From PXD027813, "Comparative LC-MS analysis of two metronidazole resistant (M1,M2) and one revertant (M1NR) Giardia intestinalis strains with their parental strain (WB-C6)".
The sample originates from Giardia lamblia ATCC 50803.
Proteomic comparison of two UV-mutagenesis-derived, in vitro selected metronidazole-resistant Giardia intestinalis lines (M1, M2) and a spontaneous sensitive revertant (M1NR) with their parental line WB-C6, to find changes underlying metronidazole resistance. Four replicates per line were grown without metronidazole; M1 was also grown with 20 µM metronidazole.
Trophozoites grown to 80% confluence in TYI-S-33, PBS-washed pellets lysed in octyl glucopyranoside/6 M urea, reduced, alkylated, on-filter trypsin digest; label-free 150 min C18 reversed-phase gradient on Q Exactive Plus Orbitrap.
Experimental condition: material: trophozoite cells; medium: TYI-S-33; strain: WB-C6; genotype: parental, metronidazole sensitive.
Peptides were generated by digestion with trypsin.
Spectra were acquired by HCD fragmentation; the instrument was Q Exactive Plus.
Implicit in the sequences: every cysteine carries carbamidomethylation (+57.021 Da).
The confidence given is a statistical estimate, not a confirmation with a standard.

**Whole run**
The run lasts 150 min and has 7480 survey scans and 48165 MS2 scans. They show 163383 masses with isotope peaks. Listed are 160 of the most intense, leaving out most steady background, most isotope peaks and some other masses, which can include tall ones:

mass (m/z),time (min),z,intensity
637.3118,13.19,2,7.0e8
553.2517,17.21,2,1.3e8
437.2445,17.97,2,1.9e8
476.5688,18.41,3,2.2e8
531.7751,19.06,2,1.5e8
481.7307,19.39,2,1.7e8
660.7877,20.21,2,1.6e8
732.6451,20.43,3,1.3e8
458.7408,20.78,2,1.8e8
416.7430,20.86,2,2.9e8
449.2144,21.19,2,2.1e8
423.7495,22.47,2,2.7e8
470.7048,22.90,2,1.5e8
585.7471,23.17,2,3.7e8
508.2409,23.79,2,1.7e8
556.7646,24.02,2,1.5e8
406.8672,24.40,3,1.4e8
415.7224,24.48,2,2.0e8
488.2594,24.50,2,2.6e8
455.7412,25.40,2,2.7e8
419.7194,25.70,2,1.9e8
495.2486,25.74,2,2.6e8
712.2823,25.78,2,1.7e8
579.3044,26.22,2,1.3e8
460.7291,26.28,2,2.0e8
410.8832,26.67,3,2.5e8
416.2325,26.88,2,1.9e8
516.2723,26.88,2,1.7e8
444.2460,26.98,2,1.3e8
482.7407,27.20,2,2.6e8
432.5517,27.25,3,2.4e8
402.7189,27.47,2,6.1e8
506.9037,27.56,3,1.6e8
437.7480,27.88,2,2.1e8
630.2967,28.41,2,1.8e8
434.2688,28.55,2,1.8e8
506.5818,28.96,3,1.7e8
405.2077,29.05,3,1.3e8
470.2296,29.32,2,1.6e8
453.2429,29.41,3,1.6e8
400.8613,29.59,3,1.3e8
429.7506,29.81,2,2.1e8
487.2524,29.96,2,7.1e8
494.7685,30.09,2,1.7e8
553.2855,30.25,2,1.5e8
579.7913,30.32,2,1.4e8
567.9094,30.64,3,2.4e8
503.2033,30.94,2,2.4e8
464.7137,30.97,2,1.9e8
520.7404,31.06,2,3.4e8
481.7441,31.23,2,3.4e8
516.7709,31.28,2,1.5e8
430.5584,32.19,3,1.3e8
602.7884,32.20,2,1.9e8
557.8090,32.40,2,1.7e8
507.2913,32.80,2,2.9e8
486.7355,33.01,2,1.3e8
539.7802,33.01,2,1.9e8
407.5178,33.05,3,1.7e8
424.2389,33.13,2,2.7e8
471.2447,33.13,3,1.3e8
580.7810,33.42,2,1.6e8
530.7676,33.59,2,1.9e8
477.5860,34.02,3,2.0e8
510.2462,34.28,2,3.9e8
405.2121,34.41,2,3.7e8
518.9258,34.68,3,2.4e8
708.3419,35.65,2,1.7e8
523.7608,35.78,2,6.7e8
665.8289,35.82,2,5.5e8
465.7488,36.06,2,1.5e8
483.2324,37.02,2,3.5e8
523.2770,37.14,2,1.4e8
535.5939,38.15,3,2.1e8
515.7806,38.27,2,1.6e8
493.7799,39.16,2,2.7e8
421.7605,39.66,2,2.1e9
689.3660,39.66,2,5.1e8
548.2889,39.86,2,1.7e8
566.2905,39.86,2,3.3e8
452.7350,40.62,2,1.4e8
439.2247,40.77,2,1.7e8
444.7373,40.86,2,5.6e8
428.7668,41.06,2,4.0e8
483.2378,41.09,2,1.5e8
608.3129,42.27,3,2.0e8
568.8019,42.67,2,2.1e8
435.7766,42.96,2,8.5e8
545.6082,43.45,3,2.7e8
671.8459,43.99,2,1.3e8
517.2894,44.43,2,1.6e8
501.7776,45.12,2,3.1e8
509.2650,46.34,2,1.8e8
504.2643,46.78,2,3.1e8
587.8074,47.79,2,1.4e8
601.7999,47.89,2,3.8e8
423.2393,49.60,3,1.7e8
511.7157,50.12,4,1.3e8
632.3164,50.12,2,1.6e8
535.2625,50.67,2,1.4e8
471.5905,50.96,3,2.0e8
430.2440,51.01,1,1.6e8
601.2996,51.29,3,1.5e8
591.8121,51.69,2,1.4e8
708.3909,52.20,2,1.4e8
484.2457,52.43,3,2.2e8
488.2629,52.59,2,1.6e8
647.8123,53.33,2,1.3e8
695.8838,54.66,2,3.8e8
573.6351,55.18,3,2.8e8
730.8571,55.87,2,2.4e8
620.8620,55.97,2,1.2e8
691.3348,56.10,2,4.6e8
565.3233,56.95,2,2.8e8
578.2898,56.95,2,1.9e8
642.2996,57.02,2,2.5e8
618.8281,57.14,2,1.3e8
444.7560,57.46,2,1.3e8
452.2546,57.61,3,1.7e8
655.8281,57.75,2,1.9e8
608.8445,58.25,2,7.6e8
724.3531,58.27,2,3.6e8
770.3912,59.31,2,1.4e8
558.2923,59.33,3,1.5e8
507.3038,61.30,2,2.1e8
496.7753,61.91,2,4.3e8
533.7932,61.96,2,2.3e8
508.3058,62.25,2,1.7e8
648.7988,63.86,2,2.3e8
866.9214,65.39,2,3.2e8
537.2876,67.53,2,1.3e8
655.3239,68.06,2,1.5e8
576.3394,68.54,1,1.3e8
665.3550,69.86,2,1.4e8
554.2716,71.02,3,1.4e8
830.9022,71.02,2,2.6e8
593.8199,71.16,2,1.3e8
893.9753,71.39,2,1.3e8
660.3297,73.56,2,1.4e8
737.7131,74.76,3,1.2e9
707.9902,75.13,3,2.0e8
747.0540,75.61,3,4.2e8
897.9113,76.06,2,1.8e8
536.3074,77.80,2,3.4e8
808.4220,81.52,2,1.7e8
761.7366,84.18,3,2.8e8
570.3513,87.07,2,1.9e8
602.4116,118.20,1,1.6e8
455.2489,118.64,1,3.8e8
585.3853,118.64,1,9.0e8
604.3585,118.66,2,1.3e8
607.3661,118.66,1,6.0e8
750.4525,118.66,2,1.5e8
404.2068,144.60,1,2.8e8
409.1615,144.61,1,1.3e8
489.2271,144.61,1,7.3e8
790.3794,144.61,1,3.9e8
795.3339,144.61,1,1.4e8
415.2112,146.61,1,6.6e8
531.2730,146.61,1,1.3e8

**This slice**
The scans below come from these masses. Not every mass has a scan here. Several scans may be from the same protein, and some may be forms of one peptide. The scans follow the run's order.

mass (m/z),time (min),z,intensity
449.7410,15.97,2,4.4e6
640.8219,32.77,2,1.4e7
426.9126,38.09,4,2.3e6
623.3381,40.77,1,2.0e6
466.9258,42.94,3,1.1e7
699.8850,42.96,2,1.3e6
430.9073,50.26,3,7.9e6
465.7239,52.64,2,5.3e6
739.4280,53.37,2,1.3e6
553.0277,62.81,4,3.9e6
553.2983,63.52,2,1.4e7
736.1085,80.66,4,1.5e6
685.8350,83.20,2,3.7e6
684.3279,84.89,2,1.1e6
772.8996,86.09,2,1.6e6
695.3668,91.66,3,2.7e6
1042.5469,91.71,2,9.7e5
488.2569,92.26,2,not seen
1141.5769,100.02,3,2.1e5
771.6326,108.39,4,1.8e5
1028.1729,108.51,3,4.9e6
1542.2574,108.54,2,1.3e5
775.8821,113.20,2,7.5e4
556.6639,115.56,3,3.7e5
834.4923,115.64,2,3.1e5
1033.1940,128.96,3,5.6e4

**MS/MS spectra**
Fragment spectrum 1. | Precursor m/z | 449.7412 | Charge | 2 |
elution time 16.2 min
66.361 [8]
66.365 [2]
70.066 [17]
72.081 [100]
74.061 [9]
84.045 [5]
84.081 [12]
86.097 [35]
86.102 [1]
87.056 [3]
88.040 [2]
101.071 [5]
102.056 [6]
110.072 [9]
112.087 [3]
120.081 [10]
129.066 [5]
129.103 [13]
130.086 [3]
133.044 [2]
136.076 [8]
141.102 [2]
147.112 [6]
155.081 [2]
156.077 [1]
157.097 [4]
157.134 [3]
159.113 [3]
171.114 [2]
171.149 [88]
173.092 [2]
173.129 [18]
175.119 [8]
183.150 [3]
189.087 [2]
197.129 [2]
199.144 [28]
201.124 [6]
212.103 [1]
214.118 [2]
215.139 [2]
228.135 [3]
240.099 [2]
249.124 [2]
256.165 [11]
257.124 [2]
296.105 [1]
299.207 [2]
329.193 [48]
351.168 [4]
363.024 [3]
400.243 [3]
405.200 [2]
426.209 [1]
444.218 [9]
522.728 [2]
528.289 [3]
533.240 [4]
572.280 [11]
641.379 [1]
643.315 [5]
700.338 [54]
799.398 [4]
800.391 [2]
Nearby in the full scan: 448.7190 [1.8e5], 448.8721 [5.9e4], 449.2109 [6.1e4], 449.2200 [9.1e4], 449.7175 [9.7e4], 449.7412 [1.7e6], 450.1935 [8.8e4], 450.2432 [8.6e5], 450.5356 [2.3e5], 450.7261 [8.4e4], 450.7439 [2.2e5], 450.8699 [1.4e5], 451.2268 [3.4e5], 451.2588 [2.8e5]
Fragment assignments:
175.119  y1+ +R
329.193  y3+ +GP
444.218  y4+ +N(deam)
572.280  y6+ +GA
643.315  y7+ +A
700.338  y8+ +G
799.398  y9+ +V
199.144  b2+ +VV
256.165  b3+ +G
426.209  y4-H2O+
171.149  a2+
101.071  internal-GA-CO
129.066  internal-GA
129.103  internal-VG-CO
155.081  internal-GP
157.097  internal-VG
228.135  internal-VGA
257.124  internal-GAGA
70.066  immonium P
72.081  immonium V
112.087  immonium R-NH3
ID: VVGAGAN(deam)GPR, almost certain, 99%

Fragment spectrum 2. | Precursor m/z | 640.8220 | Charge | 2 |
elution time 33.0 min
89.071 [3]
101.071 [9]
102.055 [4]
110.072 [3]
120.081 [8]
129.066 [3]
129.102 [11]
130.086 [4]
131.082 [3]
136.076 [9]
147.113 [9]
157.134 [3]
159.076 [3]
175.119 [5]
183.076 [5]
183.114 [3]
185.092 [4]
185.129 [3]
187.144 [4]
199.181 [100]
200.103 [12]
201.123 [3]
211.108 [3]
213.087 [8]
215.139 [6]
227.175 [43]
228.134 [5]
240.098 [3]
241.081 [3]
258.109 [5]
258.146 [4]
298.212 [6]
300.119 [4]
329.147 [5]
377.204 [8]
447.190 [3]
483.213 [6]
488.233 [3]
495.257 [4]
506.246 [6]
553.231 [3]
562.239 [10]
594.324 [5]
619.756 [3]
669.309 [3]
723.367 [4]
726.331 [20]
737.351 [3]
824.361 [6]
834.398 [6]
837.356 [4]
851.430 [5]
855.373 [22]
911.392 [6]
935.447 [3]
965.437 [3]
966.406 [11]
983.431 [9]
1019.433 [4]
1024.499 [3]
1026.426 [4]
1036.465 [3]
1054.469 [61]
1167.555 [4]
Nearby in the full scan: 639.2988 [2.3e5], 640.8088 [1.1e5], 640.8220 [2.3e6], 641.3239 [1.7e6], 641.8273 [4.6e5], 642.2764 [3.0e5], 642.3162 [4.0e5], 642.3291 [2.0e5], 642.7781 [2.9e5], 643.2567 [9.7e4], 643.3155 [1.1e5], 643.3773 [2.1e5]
Fragment assignments:
147.113  y1+ +K
377.204  y3+ +TE
506.246  y4+ +E
669.309  y5+ +Y
726.331  y6+ +G
855.373  y7+ +E
983.431  y8+ +Q
1054.469  y9+ +A
1167.555  y10+ +I
227.175  b2+ +II
298.212  b3+ +A
129.102  y1-H2O+
130.086  y1-NH3+
258.146  y2-H2O+
488.233  y4-H2O+
837.356  y7-H2O+
966.406  y8-NH3+
483.213  y8-H2O++
1036.465  y9-H2O+
594.324  b6-H2O+
199.181  a2+
157.134  internal-IA-CO
185.129  internal-IA
200.103  internal-AQ
240.098  internal-QE-H2O
258.109  internal-QE
329.147  internal-AQE
101.071  immonium Q
102.055  immonium E
136.076  immonium Y
ID: IIAQEGYETEK, almost certain, 99%

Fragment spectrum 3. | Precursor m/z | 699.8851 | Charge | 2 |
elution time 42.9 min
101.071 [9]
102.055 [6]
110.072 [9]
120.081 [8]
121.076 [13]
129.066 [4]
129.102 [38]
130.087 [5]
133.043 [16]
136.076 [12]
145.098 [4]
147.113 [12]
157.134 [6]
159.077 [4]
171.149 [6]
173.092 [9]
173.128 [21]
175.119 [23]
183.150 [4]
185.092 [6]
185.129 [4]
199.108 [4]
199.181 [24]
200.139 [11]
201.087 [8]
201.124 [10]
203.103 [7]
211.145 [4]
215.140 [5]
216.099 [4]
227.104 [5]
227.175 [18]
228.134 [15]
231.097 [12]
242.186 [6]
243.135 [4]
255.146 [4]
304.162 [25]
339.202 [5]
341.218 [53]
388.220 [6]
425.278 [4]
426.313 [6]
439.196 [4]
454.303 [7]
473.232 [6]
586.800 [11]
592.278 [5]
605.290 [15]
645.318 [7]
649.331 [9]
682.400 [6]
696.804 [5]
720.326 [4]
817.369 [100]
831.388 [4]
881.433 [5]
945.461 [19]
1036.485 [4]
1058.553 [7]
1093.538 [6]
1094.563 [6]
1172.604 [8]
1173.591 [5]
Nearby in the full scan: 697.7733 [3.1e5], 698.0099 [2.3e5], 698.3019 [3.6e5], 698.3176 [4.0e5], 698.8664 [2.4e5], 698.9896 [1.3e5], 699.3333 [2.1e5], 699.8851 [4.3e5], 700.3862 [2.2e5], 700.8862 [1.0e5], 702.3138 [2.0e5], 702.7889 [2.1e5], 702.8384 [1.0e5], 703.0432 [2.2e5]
Fragment assignments:
175.119  y1+ +R
304.162  y2+ +E
605.290  y5+ +ATE
817.369  y7+ +PD
945.461  y8+ +K
473.232  y8++
1058.553  y9+ +L
1172.604  y10+ +N
586.800  y10++
227.175  b2+ +LL
341.218  b3+ +N
454.303  b4+ +L
199.181  a2+
145.098  internal-AT-CO
173.092  internal-AT
200.139  internal-LN-CO
203.103  internal-TE-CO
228.134  internal-LN
231.097  internal-TE
242.186  internal-LK
102.055  immonium E
ID: LLNLKPDATEER, almost certain, 99%

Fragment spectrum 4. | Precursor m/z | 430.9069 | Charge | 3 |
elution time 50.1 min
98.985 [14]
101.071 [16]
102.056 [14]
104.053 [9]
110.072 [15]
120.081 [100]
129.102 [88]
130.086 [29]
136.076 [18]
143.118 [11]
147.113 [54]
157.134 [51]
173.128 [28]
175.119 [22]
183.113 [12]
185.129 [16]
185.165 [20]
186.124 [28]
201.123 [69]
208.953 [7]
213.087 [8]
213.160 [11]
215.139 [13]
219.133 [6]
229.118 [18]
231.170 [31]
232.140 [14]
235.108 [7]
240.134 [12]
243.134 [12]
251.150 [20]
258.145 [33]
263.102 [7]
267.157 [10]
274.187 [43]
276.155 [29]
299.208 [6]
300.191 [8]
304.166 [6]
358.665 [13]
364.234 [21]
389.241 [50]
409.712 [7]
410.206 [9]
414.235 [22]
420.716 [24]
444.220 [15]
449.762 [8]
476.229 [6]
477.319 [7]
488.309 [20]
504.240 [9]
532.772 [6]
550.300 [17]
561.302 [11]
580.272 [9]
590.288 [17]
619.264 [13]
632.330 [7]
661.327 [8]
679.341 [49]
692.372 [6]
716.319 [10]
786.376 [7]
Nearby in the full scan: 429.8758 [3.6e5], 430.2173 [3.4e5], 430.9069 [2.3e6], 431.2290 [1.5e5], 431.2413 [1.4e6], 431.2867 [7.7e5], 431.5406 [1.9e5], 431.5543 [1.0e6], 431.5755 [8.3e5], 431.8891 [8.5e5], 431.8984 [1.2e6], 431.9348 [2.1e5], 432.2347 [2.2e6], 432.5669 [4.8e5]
Fragment assignments:
147.113  y1+ +K
276.155  y2+ +E
389.241  y3+ +I
488.309  y4+ +V
186.124  b2+ +GK
299.208  b3+ +I
414.235  b4+ +D
561.302  b5+ +F
129.102  y1-H2O+
130.086  y1-NH3+
258.145  y2-H2O+
786.376  b7-NH3+
101.071  immonium Q
102.056  immonium E
120.081  immonium F
ID: GKIDFNQVIEK, almost certain, 99%
Probable co-eluting peptide: IHLLTPDDDVR (3+), giving y1+ 175.119, b2+ 251.150, y2+ 274.187, b3+ 364.234, b4+ 477.319, y4+ 504.240, y5+ 619.264, y6+ 716.319

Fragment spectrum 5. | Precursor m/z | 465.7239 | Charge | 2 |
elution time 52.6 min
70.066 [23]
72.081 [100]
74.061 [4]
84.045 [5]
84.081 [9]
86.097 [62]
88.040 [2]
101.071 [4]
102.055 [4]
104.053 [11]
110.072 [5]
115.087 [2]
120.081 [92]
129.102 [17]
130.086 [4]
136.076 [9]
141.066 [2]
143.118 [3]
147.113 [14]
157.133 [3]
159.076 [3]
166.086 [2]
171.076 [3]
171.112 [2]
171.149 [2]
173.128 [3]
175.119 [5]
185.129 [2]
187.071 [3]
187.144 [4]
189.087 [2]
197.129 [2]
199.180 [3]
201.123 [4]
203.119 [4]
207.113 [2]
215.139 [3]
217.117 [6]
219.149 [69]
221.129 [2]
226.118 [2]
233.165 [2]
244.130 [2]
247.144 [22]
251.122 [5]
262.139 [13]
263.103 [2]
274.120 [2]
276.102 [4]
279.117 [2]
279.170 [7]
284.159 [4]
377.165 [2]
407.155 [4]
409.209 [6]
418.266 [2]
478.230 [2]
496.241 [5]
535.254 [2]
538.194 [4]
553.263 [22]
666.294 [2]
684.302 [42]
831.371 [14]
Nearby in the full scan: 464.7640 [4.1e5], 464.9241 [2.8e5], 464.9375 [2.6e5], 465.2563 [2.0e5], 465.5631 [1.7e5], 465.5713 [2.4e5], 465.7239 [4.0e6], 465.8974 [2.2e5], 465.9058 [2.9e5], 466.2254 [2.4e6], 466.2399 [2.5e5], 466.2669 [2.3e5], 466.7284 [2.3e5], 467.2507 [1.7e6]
Fragment assignments:
147.113  y1+ +K
262.139  y2+ +D
409.209  y3+ +F
496.241  y4+ +S
553.263  y5+ +G
684.302  y6+ +M
831.371  y7+ +F
247.144  b2+ +VF
129.102  y1-H2O+
130.086  y1-NH3+
244.130  y2-H2O+
478.230  y4-H2O+
535.254  y5-H2O+
666.294  y6-H2O+
219.149  a2+
251.122  internal-FM-CO
263.103  internal-FD
276.102  internal-MGS
279.117  internal-FM
407.155  internal-GSFD
72.081  immonium V
84.081  immonium K-NH3
88.040  immonium D
104.053  immonium M
120.081  immonium F
ID: VFMGSFDK, almost certain, 99%

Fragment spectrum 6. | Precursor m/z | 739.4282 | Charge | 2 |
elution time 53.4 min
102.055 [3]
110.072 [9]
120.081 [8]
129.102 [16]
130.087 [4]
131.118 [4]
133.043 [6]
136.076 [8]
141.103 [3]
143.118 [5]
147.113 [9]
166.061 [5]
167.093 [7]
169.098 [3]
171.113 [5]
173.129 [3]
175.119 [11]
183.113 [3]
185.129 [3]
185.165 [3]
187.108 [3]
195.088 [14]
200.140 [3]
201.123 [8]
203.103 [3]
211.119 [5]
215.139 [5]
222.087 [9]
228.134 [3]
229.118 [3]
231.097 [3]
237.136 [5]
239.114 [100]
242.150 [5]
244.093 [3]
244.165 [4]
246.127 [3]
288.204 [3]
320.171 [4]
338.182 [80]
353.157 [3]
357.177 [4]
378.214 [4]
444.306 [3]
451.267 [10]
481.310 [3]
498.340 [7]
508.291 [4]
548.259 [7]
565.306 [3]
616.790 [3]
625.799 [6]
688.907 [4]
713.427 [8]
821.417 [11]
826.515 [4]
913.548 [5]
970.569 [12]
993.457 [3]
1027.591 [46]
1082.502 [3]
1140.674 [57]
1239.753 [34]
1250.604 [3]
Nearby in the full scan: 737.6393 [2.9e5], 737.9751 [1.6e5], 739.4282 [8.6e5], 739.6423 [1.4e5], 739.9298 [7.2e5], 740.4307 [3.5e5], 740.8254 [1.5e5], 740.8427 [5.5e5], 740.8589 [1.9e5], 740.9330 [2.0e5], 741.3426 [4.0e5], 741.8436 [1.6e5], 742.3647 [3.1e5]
Fragment assignments:
175.119  y1+ +R
288.204  y2+ +L
498.340  y4+ +PI
713.427  y6+ +SQ
826.515  y7+ +I
913.548  y8+ +S
970.569  y9+ +G
1027.591  y10+ +G
1140.674  y11+ +L
1239.753  y12+ +V
688.907  y13++ +H
239.114  b2+ +TH
338.182  b3+ +V
451.267  b4+ +L
508.291  b5+ +G
565.306  b6+ +G
481.310  y4-NH3+
320.171  b3-H2O+
211.119  a2+
143.118  internal-LG-CO
171.113  internal-LG
173.129  internal-SI-CO
183.113  internal-SI-H2O
201.123  internal-SI
228.134  internal-LGG
237.136  internal-HV
110.072  immonium H
ID: THVLGGSISQPILR, about even, 50%; alternatively THVLGGSISQPIIR, about even, 50%
Mass alone cannot separate the I and L versions.

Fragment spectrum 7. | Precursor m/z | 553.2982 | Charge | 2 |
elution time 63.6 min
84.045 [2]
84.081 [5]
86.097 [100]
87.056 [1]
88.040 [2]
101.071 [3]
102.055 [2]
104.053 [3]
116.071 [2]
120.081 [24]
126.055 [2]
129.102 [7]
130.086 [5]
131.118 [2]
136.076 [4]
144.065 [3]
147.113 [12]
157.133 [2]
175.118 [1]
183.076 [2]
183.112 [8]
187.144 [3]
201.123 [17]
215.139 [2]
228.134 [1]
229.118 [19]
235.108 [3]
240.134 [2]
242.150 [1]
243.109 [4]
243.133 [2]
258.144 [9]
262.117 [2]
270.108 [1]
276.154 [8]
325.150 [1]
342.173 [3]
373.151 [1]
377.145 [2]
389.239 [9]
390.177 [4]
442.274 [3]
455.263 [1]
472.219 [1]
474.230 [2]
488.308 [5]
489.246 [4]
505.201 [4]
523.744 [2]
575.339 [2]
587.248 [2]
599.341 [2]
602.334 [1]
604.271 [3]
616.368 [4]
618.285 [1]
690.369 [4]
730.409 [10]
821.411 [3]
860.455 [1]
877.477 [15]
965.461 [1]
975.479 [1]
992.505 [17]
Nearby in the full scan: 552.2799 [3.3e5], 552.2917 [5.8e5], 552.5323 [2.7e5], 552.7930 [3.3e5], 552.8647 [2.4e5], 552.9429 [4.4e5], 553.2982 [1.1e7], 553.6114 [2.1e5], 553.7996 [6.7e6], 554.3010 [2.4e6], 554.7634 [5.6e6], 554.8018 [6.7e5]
Compared with scan 4, this peptide measures about 185.12 Da lighter. The peaks in common include that scan's y1+, y2+, y3+ and y4+. Shifted by that mass: that scan's b4+ to 229.118 (b2+ here).
Fragment assignments:
147.113  y1+ +K
276.154  y2+ +E
389.239  y3+ +I
488.308  y4+ +V
616.368  y5+ +Q
730.409  y6+ +N
877.477  y7+ +F
992.505  y8+ +D
229.118  b2+ +ID
618.285  b5+ +FNQ
129.102  y1-H2O+
130.086  y1-NH3+
258.144  y2-H2O+
599.341  y5-NH3+
860.455  y7-NH3+
975.479  y8-NH3+
472.219  b4-H2O+
201.123  a2+
215.139  internal-IE-CO
228.134  internal-QV
243.109  internal-NQ
243.133  internal-IE
262.117  internal-FN
377.145  internal-DFN
390.177  internal-FNQ
455.263  internal-NQVI
489.246  internal-FNQV
505.201  internal-DFNQ
84.045  immonium E-H2O
84.081  immonium K-NH3
86.097  immonium L/I
87.056  immonium N
88.040  immonium D
101.071  immonium Q
102.055  immonium E
120.081  immonium F
ID: IDFNQVIEK, almost certain, 99%

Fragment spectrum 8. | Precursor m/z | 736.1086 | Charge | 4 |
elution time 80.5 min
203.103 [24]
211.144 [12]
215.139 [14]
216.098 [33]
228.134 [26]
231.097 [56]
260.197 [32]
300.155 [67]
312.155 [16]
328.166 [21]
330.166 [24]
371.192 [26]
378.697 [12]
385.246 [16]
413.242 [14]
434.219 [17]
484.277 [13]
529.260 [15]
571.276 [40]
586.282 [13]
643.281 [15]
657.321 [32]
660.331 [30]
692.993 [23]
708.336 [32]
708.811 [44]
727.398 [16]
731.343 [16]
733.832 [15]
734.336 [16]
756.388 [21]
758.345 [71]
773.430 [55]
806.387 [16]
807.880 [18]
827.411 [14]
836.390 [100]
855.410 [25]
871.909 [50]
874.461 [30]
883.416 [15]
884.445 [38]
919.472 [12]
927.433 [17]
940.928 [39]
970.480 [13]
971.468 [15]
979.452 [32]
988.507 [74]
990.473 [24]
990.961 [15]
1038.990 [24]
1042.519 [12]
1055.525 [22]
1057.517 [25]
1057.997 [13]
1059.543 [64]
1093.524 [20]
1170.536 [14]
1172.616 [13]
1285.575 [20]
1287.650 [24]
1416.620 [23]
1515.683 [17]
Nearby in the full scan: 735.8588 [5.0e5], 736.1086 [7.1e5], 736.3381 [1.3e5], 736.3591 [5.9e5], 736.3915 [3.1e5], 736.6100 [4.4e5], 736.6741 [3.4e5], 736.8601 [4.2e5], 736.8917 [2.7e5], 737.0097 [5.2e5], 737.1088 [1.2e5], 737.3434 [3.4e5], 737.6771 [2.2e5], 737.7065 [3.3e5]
Fragment assignments:
434.219  y3+ +CVR
571.276  y4+ +H
708.336  y5+ +H
855.410  y6+ +F
1055.525  y8+ +LS
1170.536  y9+ +D
1285.575  y10+ +D
1416.620  y11+ +M
708.811  y11++
1515.683  y12+ +V
758.345  y12++
807.880  y13++ +V
836.390  y14++ +G
871.909  y15++ +A
979.452  y17++ +SQ
231.097  b2+ +TE
330.166  b3+ +V
529.260  b5+ +AQ
657.321  b6+ +Q
756.388  b7+ +V
884.445  b9+ +AG
927.433  y16-NH3++
312.155  b3-H2O+
203.103  a2+
216.098  internal-SQ
228.134  internal-QV
300.155  internal-EVA
ID: TEVAQQVAGVSQAGVVMDDLSFHHCVR picked at isotope +1, almost certain, 99%

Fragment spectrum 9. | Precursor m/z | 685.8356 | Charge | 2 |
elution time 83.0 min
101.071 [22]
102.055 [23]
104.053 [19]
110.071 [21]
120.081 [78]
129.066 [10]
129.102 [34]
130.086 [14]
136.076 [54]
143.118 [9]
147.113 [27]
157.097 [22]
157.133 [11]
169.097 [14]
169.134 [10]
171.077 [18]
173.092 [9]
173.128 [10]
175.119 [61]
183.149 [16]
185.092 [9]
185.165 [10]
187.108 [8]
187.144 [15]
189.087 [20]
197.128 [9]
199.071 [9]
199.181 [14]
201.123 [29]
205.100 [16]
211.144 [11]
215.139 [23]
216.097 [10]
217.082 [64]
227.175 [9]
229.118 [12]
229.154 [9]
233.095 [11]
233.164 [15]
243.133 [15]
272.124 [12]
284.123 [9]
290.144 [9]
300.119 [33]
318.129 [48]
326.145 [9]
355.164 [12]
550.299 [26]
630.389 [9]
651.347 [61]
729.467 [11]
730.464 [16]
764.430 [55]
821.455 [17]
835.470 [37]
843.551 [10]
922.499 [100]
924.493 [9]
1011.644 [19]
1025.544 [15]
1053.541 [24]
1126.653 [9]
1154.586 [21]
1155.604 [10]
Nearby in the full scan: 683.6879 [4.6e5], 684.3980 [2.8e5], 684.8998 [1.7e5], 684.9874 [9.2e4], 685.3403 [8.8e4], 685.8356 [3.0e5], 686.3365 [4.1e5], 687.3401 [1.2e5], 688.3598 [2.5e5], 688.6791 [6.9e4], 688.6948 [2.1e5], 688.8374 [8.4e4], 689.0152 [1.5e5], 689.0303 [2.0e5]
Fragment assignments:
175.119  y1+ +R
290.144  y2+ +D
550.299  y4+ +FL
651.347  y5+ +T
764.430  y6+ +I
835.470  y7+ +A
922.499  y8+ +S
1053.541  y9+ +M
1154.586  y10+ +T
217.082  b2+ +TD
318.129  b3+ +T
199.071  b2-H2O+
300.119  b3-H2O+
189.087  a2+
187.144  internal-IT-CO
197.128  internal-IT-H2O
201.123  internal-LD-CO
205.100  internal-TM-CO
215.139  internal-IT
229.118  internal-LD
233.095  internal-TM
104.053  immonium M
120.081  immonium F
ID: TDTMSAITFLDR, almost certain, 99%

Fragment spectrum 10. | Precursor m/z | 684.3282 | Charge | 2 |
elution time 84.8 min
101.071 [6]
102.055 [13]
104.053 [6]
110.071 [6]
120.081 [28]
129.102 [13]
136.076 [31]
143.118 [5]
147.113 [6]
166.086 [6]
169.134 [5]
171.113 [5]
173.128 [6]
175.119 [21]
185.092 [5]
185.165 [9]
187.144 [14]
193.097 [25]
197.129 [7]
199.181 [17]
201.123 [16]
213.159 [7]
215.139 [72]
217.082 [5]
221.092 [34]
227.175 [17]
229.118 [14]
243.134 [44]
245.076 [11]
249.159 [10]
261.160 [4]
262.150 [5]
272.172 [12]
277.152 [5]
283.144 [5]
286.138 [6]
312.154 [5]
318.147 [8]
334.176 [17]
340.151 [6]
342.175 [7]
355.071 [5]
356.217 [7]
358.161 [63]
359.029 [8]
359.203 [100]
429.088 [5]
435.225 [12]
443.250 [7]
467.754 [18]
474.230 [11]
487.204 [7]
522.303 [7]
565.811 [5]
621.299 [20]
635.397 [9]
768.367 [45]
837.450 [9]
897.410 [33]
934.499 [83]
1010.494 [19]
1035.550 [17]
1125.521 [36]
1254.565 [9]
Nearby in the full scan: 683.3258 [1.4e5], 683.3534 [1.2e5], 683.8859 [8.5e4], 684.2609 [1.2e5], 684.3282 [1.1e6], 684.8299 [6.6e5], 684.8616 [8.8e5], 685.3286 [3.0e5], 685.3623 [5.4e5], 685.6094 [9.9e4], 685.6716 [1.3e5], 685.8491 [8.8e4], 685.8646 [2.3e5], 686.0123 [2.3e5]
Fragment assignments:
175.119  y1+ +R
262.150  y2+ +S
359.203  y3+ +P
474.230  y4+ +D
621.299  y5+ +F
768.367  y6+ +F
897.410  y7+ +E
1010.494  y8+ +L
1125.521  y9+ +D
1254.565  y10+ +E
243.134  b2+ +IE
358.161  b3+ +D
342.175  y3-NH3+
340.151  b3-H2O+
215.139  a2+
185.092  internal-PS
201.123  internal-DL-CO
217.082  internal-ED-CO
229.118  internal-DL
245.076  internal-ED
487.204  internal-EDLE
102.055  immonium E
120.081  immonium F
ID: IEDLEFFDPSR, almost certain, 99%

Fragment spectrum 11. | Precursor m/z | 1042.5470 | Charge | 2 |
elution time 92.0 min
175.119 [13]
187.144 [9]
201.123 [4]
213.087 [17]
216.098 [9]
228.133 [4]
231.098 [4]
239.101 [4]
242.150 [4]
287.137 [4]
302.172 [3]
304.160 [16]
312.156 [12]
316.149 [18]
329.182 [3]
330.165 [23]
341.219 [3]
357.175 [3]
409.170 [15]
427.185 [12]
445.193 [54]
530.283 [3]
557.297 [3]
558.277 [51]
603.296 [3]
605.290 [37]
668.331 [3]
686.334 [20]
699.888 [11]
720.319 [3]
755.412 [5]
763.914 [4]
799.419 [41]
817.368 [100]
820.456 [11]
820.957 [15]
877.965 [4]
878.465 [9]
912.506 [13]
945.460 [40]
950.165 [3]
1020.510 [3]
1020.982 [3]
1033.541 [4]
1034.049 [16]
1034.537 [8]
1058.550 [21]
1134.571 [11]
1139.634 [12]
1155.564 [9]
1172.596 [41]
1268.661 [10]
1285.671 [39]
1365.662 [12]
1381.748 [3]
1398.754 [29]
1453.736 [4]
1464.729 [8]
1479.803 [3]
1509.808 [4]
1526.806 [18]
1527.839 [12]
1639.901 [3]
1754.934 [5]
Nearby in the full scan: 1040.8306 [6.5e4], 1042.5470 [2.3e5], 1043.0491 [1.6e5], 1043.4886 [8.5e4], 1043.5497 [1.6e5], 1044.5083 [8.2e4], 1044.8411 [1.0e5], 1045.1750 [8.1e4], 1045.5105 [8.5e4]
Against scan 3, this peptide measures about 685.32 Da heavier. The peaks in common include scan 3's y1+, y2+, y5+, y7+, y8+, y9+ and y10+. Moved by the same mass: scan 3's b2+ to 912.506 (b8+ here), b4+ to 1139.634 (b10+ here).
Fragment assignments:
175.119  y1+ +R
304.160  y2+ +E
605.290  y5+ +ATE
720.319  y6+ +D
817.368  y7+ +P
945.460  y8+ +K
1058.550  y9+ +L
1172.596  y10+ +N
1285.671  y11+ +L
1398.754  y12+ +L
699.888  y12++
1526.806  y13+ +Q
763.914  y13++
1639.901  y14+ +L
820.456  y14++
1754.934  y15+ +D
877.965  y15++
231.098  b2+ +(ac)-ST
330.165  b3+ +V
445.193  b4+ +D
558.277  b5+ +L
686.334  b6+ +Q
799.419  b7+ +L
912.506  b8+ +L
1139.634  b10+ +NL
1479.803  b13+ +KPD
287.137  y2-NH3+
1155.564  y10-NH3+
1268.661  y11-NH3+
1381.748  y12-NH3+
1509.808  y13-NH3+
755.412  y13-NH3++
213.087  b2-H2O+
312.156  b3-H2O+
427.185  b4-H2O+
668.331  b6-H2O+
302.172  a3+
530.283  a5+
1033.541  prec-H2O++
1034.049  prec-NH3++
201.123  internal-TV
228.133  internal-LN
242.150  internal-LQ
316.149  internal-TVD
341.219  internal-LLN
357.175  internal-DLQ
820.957  y14++ 13C
ID: (ac)-STVDLQLLNLKPDATEER, almost certain, 99%

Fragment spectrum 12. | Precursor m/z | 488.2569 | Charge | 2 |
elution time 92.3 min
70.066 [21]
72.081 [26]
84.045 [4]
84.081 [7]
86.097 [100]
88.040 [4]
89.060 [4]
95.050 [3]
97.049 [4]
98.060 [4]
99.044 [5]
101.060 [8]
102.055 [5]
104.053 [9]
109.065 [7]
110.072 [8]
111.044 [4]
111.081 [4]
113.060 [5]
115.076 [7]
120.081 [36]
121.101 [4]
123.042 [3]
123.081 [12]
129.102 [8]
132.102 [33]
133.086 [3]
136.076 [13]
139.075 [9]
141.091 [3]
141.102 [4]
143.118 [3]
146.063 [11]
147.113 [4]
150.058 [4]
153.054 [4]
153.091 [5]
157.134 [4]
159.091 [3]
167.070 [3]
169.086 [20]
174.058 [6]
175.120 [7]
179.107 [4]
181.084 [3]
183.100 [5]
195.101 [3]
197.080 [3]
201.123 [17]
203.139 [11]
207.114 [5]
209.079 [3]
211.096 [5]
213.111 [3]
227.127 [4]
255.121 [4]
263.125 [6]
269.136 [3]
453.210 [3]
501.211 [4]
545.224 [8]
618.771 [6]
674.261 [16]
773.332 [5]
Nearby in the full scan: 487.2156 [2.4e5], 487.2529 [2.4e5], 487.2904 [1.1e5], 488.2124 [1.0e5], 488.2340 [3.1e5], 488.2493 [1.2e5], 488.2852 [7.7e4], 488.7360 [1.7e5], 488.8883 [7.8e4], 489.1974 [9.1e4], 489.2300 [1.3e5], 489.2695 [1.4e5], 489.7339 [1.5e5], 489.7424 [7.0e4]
Fragment assignments: none made
ID: unknown

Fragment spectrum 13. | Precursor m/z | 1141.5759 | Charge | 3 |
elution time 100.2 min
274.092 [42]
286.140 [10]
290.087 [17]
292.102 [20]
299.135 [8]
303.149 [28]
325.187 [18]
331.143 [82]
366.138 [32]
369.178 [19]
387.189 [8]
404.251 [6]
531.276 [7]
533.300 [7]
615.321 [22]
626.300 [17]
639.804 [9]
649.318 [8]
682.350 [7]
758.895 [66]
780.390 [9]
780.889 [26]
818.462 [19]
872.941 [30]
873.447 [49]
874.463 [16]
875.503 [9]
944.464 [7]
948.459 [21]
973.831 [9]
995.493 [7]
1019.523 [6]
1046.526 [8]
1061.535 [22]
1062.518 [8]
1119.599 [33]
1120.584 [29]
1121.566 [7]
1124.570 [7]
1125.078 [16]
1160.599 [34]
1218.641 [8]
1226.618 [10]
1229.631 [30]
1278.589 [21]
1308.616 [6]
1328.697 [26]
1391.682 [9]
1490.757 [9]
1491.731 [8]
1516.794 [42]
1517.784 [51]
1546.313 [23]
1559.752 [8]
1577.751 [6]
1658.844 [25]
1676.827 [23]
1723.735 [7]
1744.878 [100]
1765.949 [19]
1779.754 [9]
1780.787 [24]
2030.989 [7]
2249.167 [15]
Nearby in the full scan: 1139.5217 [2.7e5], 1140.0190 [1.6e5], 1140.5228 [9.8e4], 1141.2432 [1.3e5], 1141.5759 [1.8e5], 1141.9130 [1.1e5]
Fragment assignments:
404.251  y4+
533.300  y5+ +E
818.462  y8+ +TAI
1119.599  y11+ +SDV
1218.641  y12+ +V
1516.794  y15+ +PSN
758.895  y15++
1744.878  y17+ +PM
872.941  y17++
331.143  b3+ +CGI
1278.589  b12+
639.804  b12++
1391.682  b13+ +I
1490.757  b14+ +V
1577.751  b15+ +S
1676.827  b16+ +V
1559.752  b15-H2O+
780.390  b15-H2O++
780.889  b15-NH3++
1658.844  b16-H2O+
944.464  b18-NH3++
303.149  a3+
299.135  internal-PSN
387.189  internal-DVTA
626.300  internal-PMPSNV
873.447  y17++ 13C
ID: CGIPSNNVAEHVIVSVPMPSNVSDVTAIESLGK picked at isotope +2, highly likely, 90%

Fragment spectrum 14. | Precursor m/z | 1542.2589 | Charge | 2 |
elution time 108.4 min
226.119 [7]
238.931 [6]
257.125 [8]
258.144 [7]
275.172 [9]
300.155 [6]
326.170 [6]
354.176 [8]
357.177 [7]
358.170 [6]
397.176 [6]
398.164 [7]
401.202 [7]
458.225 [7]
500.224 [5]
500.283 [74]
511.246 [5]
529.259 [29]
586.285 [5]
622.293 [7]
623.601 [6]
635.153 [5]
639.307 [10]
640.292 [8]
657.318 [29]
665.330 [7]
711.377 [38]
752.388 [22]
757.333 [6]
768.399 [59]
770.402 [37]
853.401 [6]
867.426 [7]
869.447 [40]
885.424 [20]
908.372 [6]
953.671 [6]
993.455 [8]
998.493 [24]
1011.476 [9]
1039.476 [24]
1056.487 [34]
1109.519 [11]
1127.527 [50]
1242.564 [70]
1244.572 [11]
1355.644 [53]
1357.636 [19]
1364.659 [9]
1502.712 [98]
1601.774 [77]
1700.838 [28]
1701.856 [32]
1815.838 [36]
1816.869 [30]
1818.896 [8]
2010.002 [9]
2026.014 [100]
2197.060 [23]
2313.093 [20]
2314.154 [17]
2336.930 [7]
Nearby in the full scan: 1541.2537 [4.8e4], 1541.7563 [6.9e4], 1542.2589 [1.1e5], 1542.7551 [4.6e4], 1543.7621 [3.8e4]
Fragment assignments:
275.172  y2+ +QK
500.283  y4+ +PQ
711.377  y6+ +PN
768.399  y7+ +G
869.447  y8+ +T
998.493  y9+ +E
1127.527  y10+ +E
1242.564  y11+ +D
1355.644  y12+ +L
1502.712  y13+ +F
1601.774  y14+ +V
1700.838  y15+ +V
2026.014  y18+ +PLD
2197.060  y20+ +GN
300.155  b3+ +ADL
401.202  b4+ +T
458.225  b5+ +G
529.259  b6+ +A
657.318  b7+ +Q
770.402  b8+ +L
885.424  b9+ +D
1056.487  b11+ +GN
258.144  y2-NH3+
1109.519  y10-H2O+
511.246  b6-H2O+
639.307  b7-H2O+
640.292  b7-NH3+
752.388  b8-H2O+
867.426  b9-H2O+
1039.476  b11-NH3+
226.119  internal-PQ
257.125  internal-QQ
326.170  internal-PLD
354.176  internal-PQQ
357.177  internal-QLD
358.170  internal-TGAQ
ID: ADLTGAQLDGNPLDVVFLDEETGPNPQQK picked at isotope +2, almost certain, 99%

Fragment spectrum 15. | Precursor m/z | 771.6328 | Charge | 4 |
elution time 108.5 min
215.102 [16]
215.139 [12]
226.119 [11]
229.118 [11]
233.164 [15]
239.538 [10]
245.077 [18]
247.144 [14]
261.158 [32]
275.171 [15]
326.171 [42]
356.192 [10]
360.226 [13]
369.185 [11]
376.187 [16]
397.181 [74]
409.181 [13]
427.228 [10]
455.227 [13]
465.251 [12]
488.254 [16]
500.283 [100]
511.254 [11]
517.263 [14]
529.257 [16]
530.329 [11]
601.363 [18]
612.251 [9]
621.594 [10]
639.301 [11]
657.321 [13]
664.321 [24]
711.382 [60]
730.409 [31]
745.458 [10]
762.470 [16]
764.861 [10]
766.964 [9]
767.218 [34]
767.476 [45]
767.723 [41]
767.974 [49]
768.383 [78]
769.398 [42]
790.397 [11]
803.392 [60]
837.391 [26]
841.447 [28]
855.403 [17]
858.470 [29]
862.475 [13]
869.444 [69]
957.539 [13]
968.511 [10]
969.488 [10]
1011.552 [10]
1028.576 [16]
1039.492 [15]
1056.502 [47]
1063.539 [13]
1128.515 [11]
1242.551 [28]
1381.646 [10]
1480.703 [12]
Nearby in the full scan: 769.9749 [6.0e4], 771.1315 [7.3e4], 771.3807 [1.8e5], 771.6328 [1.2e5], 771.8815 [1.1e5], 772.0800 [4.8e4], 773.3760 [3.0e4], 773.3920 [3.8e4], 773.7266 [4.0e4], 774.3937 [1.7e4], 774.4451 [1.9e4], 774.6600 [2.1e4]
Fragment assignments:
275.171  y2+ +QK
500.283  y4+ +PQ
711.382  y6+ +PN
356.192  y6++
869.444  y8+ +TG
1242.551  y11+ +DEE
529.257  b6+
657.321  b7+ +Q
1056.502  b11+
1381.646  b14+ +PLD
1480.703  b15+ +V
376.187  y7-NH3++
511.254  b6-H2O+
639.301  b7-H2O+
326.171  internal-PLD
360.226  internal-VFL
ID: ADLTGAQLDGNPLDVVFLDEETGPNPQQK picked at isotope +2, highly likely, 90%

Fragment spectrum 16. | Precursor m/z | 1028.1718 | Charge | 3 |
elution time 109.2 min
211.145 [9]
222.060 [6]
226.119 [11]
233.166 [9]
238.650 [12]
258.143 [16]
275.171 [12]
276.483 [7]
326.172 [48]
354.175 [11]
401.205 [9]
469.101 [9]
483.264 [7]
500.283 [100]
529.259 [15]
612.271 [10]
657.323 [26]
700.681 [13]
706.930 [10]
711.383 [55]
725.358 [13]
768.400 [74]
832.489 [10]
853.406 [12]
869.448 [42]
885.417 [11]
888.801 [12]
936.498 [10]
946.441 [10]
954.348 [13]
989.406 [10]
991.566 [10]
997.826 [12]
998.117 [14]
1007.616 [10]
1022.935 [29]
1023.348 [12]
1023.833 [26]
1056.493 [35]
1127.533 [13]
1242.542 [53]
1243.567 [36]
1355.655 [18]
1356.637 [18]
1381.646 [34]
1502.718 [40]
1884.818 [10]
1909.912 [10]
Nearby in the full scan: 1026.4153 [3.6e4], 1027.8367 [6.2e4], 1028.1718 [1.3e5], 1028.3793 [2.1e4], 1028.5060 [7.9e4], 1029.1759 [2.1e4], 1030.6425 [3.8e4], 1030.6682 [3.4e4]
Fragment assignments:
275.171  y2+ +QK
500.283  y4+ +PQ
711.383  y6+ +PN
768.400  y7+ +G
869.448  y8+ +T
1127.533  y10+ +EE
1242.542  y11+ +D
1355.655  y12+ +L
1502.718  y13+ +F
401.205  b4+
529.259  b6+ +GA
657.323  b7+ +Q
885.417  b9+ +LD
1056.493  b11+ +GN
1381.646  b14+ +PLD
258.143  y2-NH3+
483.264  y4-NH3+
211.145  internal-PL
226.119  internal-PQ
326.172  internal-PLD
354.175  internal-PQQ
ID: ADLTGAQLDGNPLDVVFLDEETGPNPQQK picked at isotope +1, almost certain, 99%

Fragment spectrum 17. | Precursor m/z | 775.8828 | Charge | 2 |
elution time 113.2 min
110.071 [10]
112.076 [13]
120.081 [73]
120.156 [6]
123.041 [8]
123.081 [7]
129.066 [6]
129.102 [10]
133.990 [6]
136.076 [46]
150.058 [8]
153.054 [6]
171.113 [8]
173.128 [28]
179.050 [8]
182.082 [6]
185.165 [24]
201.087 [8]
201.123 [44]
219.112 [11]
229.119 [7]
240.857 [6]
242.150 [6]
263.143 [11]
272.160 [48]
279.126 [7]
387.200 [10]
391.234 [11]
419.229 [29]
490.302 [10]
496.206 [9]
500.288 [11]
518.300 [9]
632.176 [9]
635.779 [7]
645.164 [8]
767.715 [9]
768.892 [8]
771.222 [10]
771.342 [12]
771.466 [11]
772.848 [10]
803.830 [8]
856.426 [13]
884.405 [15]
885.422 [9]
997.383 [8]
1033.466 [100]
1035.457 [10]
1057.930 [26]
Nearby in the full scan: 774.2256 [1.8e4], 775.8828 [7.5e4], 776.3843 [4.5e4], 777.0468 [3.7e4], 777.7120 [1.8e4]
Fragment assignments:
150.058  y1+ +M
263.143  y2+ +L
1033.466  y9+
201.123  b2+ +SI
272.160  b3+ +A
419.229  b4+ +F
518.300  b5+ +V
500.288  b5-H2O+
173.128  a2+
391.234  a4+
490.302  a5+
219.112  internal-AF
242.150  internal-QL
496.206  internal-PPDGE
120.081  immonium F
ID: SIAFVPPDGEFQLM, more likely than not, 75%

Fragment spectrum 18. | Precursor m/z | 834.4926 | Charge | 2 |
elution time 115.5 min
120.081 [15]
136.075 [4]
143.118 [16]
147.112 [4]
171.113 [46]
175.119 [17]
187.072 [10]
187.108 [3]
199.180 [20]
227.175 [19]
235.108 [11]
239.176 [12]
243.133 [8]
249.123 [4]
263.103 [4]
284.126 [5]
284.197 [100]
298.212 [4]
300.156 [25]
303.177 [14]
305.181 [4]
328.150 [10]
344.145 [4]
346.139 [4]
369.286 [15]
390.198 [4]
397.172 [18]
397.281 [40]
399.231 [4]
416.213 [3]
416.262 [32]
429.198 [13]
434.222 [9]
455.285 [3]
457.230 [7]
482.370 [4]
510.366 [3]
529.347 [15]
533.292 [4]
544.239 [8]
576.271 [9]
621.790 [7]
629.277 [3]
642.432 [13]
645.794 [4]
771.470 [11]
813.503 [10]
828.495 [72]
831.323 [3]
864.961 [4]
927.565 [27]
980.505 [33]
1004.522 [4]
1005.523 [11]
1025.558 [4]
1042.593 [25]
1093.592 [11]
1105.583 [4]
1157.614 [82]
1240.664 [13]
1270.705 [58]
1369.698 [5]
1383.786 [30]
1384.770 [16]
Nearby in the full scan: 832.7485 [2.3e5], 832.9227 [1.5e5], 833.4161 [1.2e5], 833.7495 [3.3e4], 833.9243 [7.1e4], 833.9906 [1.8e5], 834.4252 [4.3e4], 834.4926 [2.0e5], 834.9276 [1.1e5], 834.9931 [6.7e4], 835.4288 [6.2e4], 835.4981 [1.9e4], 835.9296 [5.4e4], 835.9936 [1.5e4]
Fragment assignments:
175.119  y1+ +R
303.177  y2+ +Q
416.262  y3+ +L
529.347  y4+ +I
642.432  y5+ +L
771.470  y6+ +E
828.495  y7+ +G
927.565  y8+ +V
1042.593  y9+ +D
1157.614  y10+ +D
1270.705  y11+ +L
1383.786  y12+ +L
171.113  b2+ +AV
284.197  b3+ +I
397.281  b4+ +L
510.366  b5+ +L
1025.558  b10+
399.231  y3-NH3+
455.285  y8-H2O++
143.118  a2+
369.286  a4+
482.370  a5+
187.072  internal-GE
199.180  internal-IL-CO
227.175  internal-IL
243.133  internal-EL
300.156  internal-GEL
344.145  internal-LDD
457.230  internal-LLDD
ID: AVILLDDVGELILQR picked at isotope +1, almost certain, 99%

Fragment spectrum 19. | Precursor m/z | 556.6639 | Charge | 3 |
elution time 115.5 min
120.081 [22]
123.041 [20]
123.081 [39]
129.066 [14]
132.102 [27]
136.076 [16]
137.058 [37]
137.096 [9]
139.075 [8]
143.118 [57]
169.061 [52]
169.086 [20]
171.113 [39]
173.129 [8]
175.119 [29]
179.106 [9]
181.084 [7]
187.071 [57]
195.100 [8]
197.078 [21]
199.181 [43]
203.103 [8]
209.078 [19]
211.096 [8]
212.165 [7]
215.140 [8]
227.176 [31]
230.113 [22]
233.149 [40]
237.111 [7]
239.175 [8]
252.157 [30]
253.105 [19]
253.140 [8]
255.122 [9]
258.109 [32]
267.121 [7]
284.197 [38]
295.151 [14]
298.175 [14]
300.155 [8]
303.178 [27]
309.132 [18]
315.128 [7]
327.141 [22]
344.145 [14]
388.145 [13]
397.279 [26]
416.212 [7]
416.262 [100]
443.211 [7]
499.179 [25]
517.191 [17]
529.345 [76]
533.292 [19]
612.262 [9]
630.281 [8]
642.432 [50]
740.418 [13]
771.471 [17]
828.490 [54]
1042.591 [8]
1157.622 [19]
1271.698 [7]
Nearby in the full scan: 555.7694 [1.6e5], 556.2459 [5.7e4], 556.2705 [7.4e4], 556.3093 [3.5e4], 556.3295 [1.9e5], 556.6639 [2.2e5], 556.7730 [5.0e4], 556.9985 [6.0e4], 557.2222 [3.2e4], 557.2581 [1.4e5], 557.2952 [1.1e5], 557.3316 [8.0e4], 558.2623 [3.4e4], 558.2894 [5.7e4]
Fragment assignments:
175.119  y1+ +R
303.178  y2+ +Q
416.262  y3+ +L
529.345  y4+ +I
642.432  y5+ +L
771.471  y6+ +E
828.490  y7+ +G
1042.591  y9+ +DV
1157.622  y10+ +D
171.113  b2+ +AV
284.197  b3+ +I
397.279  b4+ +L
740.418  b7+ +LDD
143.118  a2+
300.155  internal-GEL
344.145  internal-LDD
443.211  internal-LDDV
ID: AVILLDDVGELILQR picked at isotope +1, almost certain, 99%

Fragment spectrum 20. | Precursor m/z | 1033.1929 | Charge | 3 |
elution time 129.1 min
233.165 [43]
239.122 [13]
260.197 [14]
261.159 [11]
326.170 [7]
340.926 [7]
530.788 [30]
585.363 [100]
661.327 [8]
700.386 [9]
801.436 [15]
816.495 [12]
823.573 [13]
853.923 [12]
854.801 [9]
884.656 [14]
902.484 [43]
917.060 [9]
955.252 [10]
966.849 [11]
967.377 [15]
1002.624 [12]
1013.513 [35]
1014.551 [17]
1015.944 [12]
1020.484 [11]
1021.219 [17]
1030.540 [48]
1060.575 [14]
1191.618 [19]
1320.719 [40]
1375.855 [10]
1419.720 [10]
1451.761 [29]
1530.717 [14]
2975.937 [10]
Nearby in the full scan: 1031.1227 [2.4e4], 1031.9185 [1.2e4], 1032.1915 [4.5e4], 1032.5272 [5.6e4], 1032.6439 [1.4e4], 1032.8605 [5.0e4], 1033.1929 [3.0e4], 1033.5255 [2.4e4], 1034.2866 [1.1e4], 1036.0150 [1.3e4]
Fragment assignments:
260.197  y2+ +LK
585.363  y5+ +PEV
700.386  y6+ +D
801.436  y7+ +T
902.484  y8+ +T
1030.540  y9+ +Q
1530.717  y14+
261.159  b2+ +FI
1320.719  b11+
1451.761  b12+ +M
1013.513  y9-NH3+
233.165  a2+
326.170  internal-PEV
ID: FIPLIHELLDEMIDNGDVQTTDPEVLK picked at isotope +3, more likely than not, 70%; alternatively FIPLIHELLDEMIDN(deam)GDVQTTDPEVLK picked at isotope +2, less likely, 20%
A deamidated peptide is hard to tell from a heavier isotope of the unmodified one.

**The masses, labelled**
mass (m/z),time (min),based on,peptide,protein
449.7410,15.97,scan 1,VVGAGAN(deam)GPR,Mu adaptin isoform b (E2RTN5)
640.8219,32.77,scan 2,IIAQEGYETEK,Mu adaptin isoform b (E2RTN5)
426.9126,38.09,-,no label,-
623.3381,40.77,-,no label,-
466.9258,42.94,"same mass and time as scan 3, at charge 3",LLNLKPDATEER,RNA recognition motif-containing protein (A8B6T1)
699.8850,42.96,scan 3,LLNLKPDATEER,RNA recognition motif-containing protein (A8B6T1)
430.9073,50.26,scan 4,GKIDFNQVIEK,RNA recognition motif-containing protein (A8B6T1)
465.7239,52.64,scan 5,VFMGSFDK,Mu adaptin isoform b (E2RTN5)
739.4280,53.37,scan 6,THVLGGSISQPILR (I or L uncertain),Mu adaptin isoform b (E2RTN5)
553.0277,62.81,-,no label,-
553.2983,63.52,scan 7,IDFNQVIEK,RNA recognition motif-containing protein (A8B6T1)
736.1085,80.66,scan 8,TEVAQQVAGVSQAGVVMDDLSFHHCVR picked at isotope +1,Mu adaptin isoform b (E2RTN5)
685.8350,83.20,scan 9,TDTMSAITFLDR,Mu adaptin isoform b (E2RTN5)
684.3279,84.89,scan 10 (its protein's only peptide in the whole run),IEDLEFFDPSR,signal-recognition-particle GTPase (A8B6W3) (rests on one peptide)
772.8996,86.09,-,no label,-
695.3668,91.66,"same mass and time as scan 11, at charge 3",(ac)-STVDLQLLNLKPDATEER,RNA recognition motif-containing protein (A8B6T1)
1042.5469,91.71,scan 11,(ac)-STVDLQLLNLKPDATEER,RNA recognition motif-containing protein (A8B6T1)
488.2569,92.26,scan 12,no label,-
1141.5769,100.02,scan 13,CGIPSNNVAEHVIVSVPMPSNVSDVTAIESLGK picked at isotope +2,Mu adaptin isoform b (E2RTN5)
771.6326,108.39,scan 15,ADLTGAQLDGNPLDVVFLDEETGPNPQQK picked at isotope +2,RNA recognition motif-containing protein (A8B6T1)
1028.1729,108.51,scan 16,ADLTGAQLDGNPLDVVFLDEETGPNPQQK picked at isotope +1,RNA recognition motif-containing protein (A8B6T1)
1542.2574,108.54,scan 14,ADLTGAQLDGNPLDVVFLDEETGPNPQQK picked at isotope +2,RNA recognition motif-containing protein (A8B6T1)
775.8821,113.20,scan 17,SIAFVPPDGEFQLM (uncertain),"Mu adaptin isoform b (E2RTN5), if the peptide is right"
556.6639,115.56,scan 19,AVILLDDVGELILQR picked at isotope +1,Mu adaptin isoform b (E2RTN5)
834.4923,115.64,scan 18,AVILLDDVGELILQR picked at isotope +1,Mu adaptin isoform b (E2RTN5)
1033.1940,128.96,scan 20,FIPLIHELLDEMIDNGDVQTTDPEVLK picked at isotope +3 (uncertain),Mu adaptin isoform b (E2RTN5)

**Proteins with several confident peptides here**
- Scans 1, 2, 5, 6, 8, 9, 13, 18, 19 and 20: 9 peptides of Mu adaptin isoform b (GL50803_008917, E2RTN5). These scans cover residues 4-26, 34-47, 71-82, 103-129, 217-253, 309-341 and 409-419 of its 434 residues. Scan 17 may belong here too.
- Scans 3, 4, 7, 11, 14, 15 and 16: 5 peptides of RNA recognition motif-containing protein (GL50803_008250, A8B6T1). These scans cover residues 2-19 and 62-101 of its 158 residues.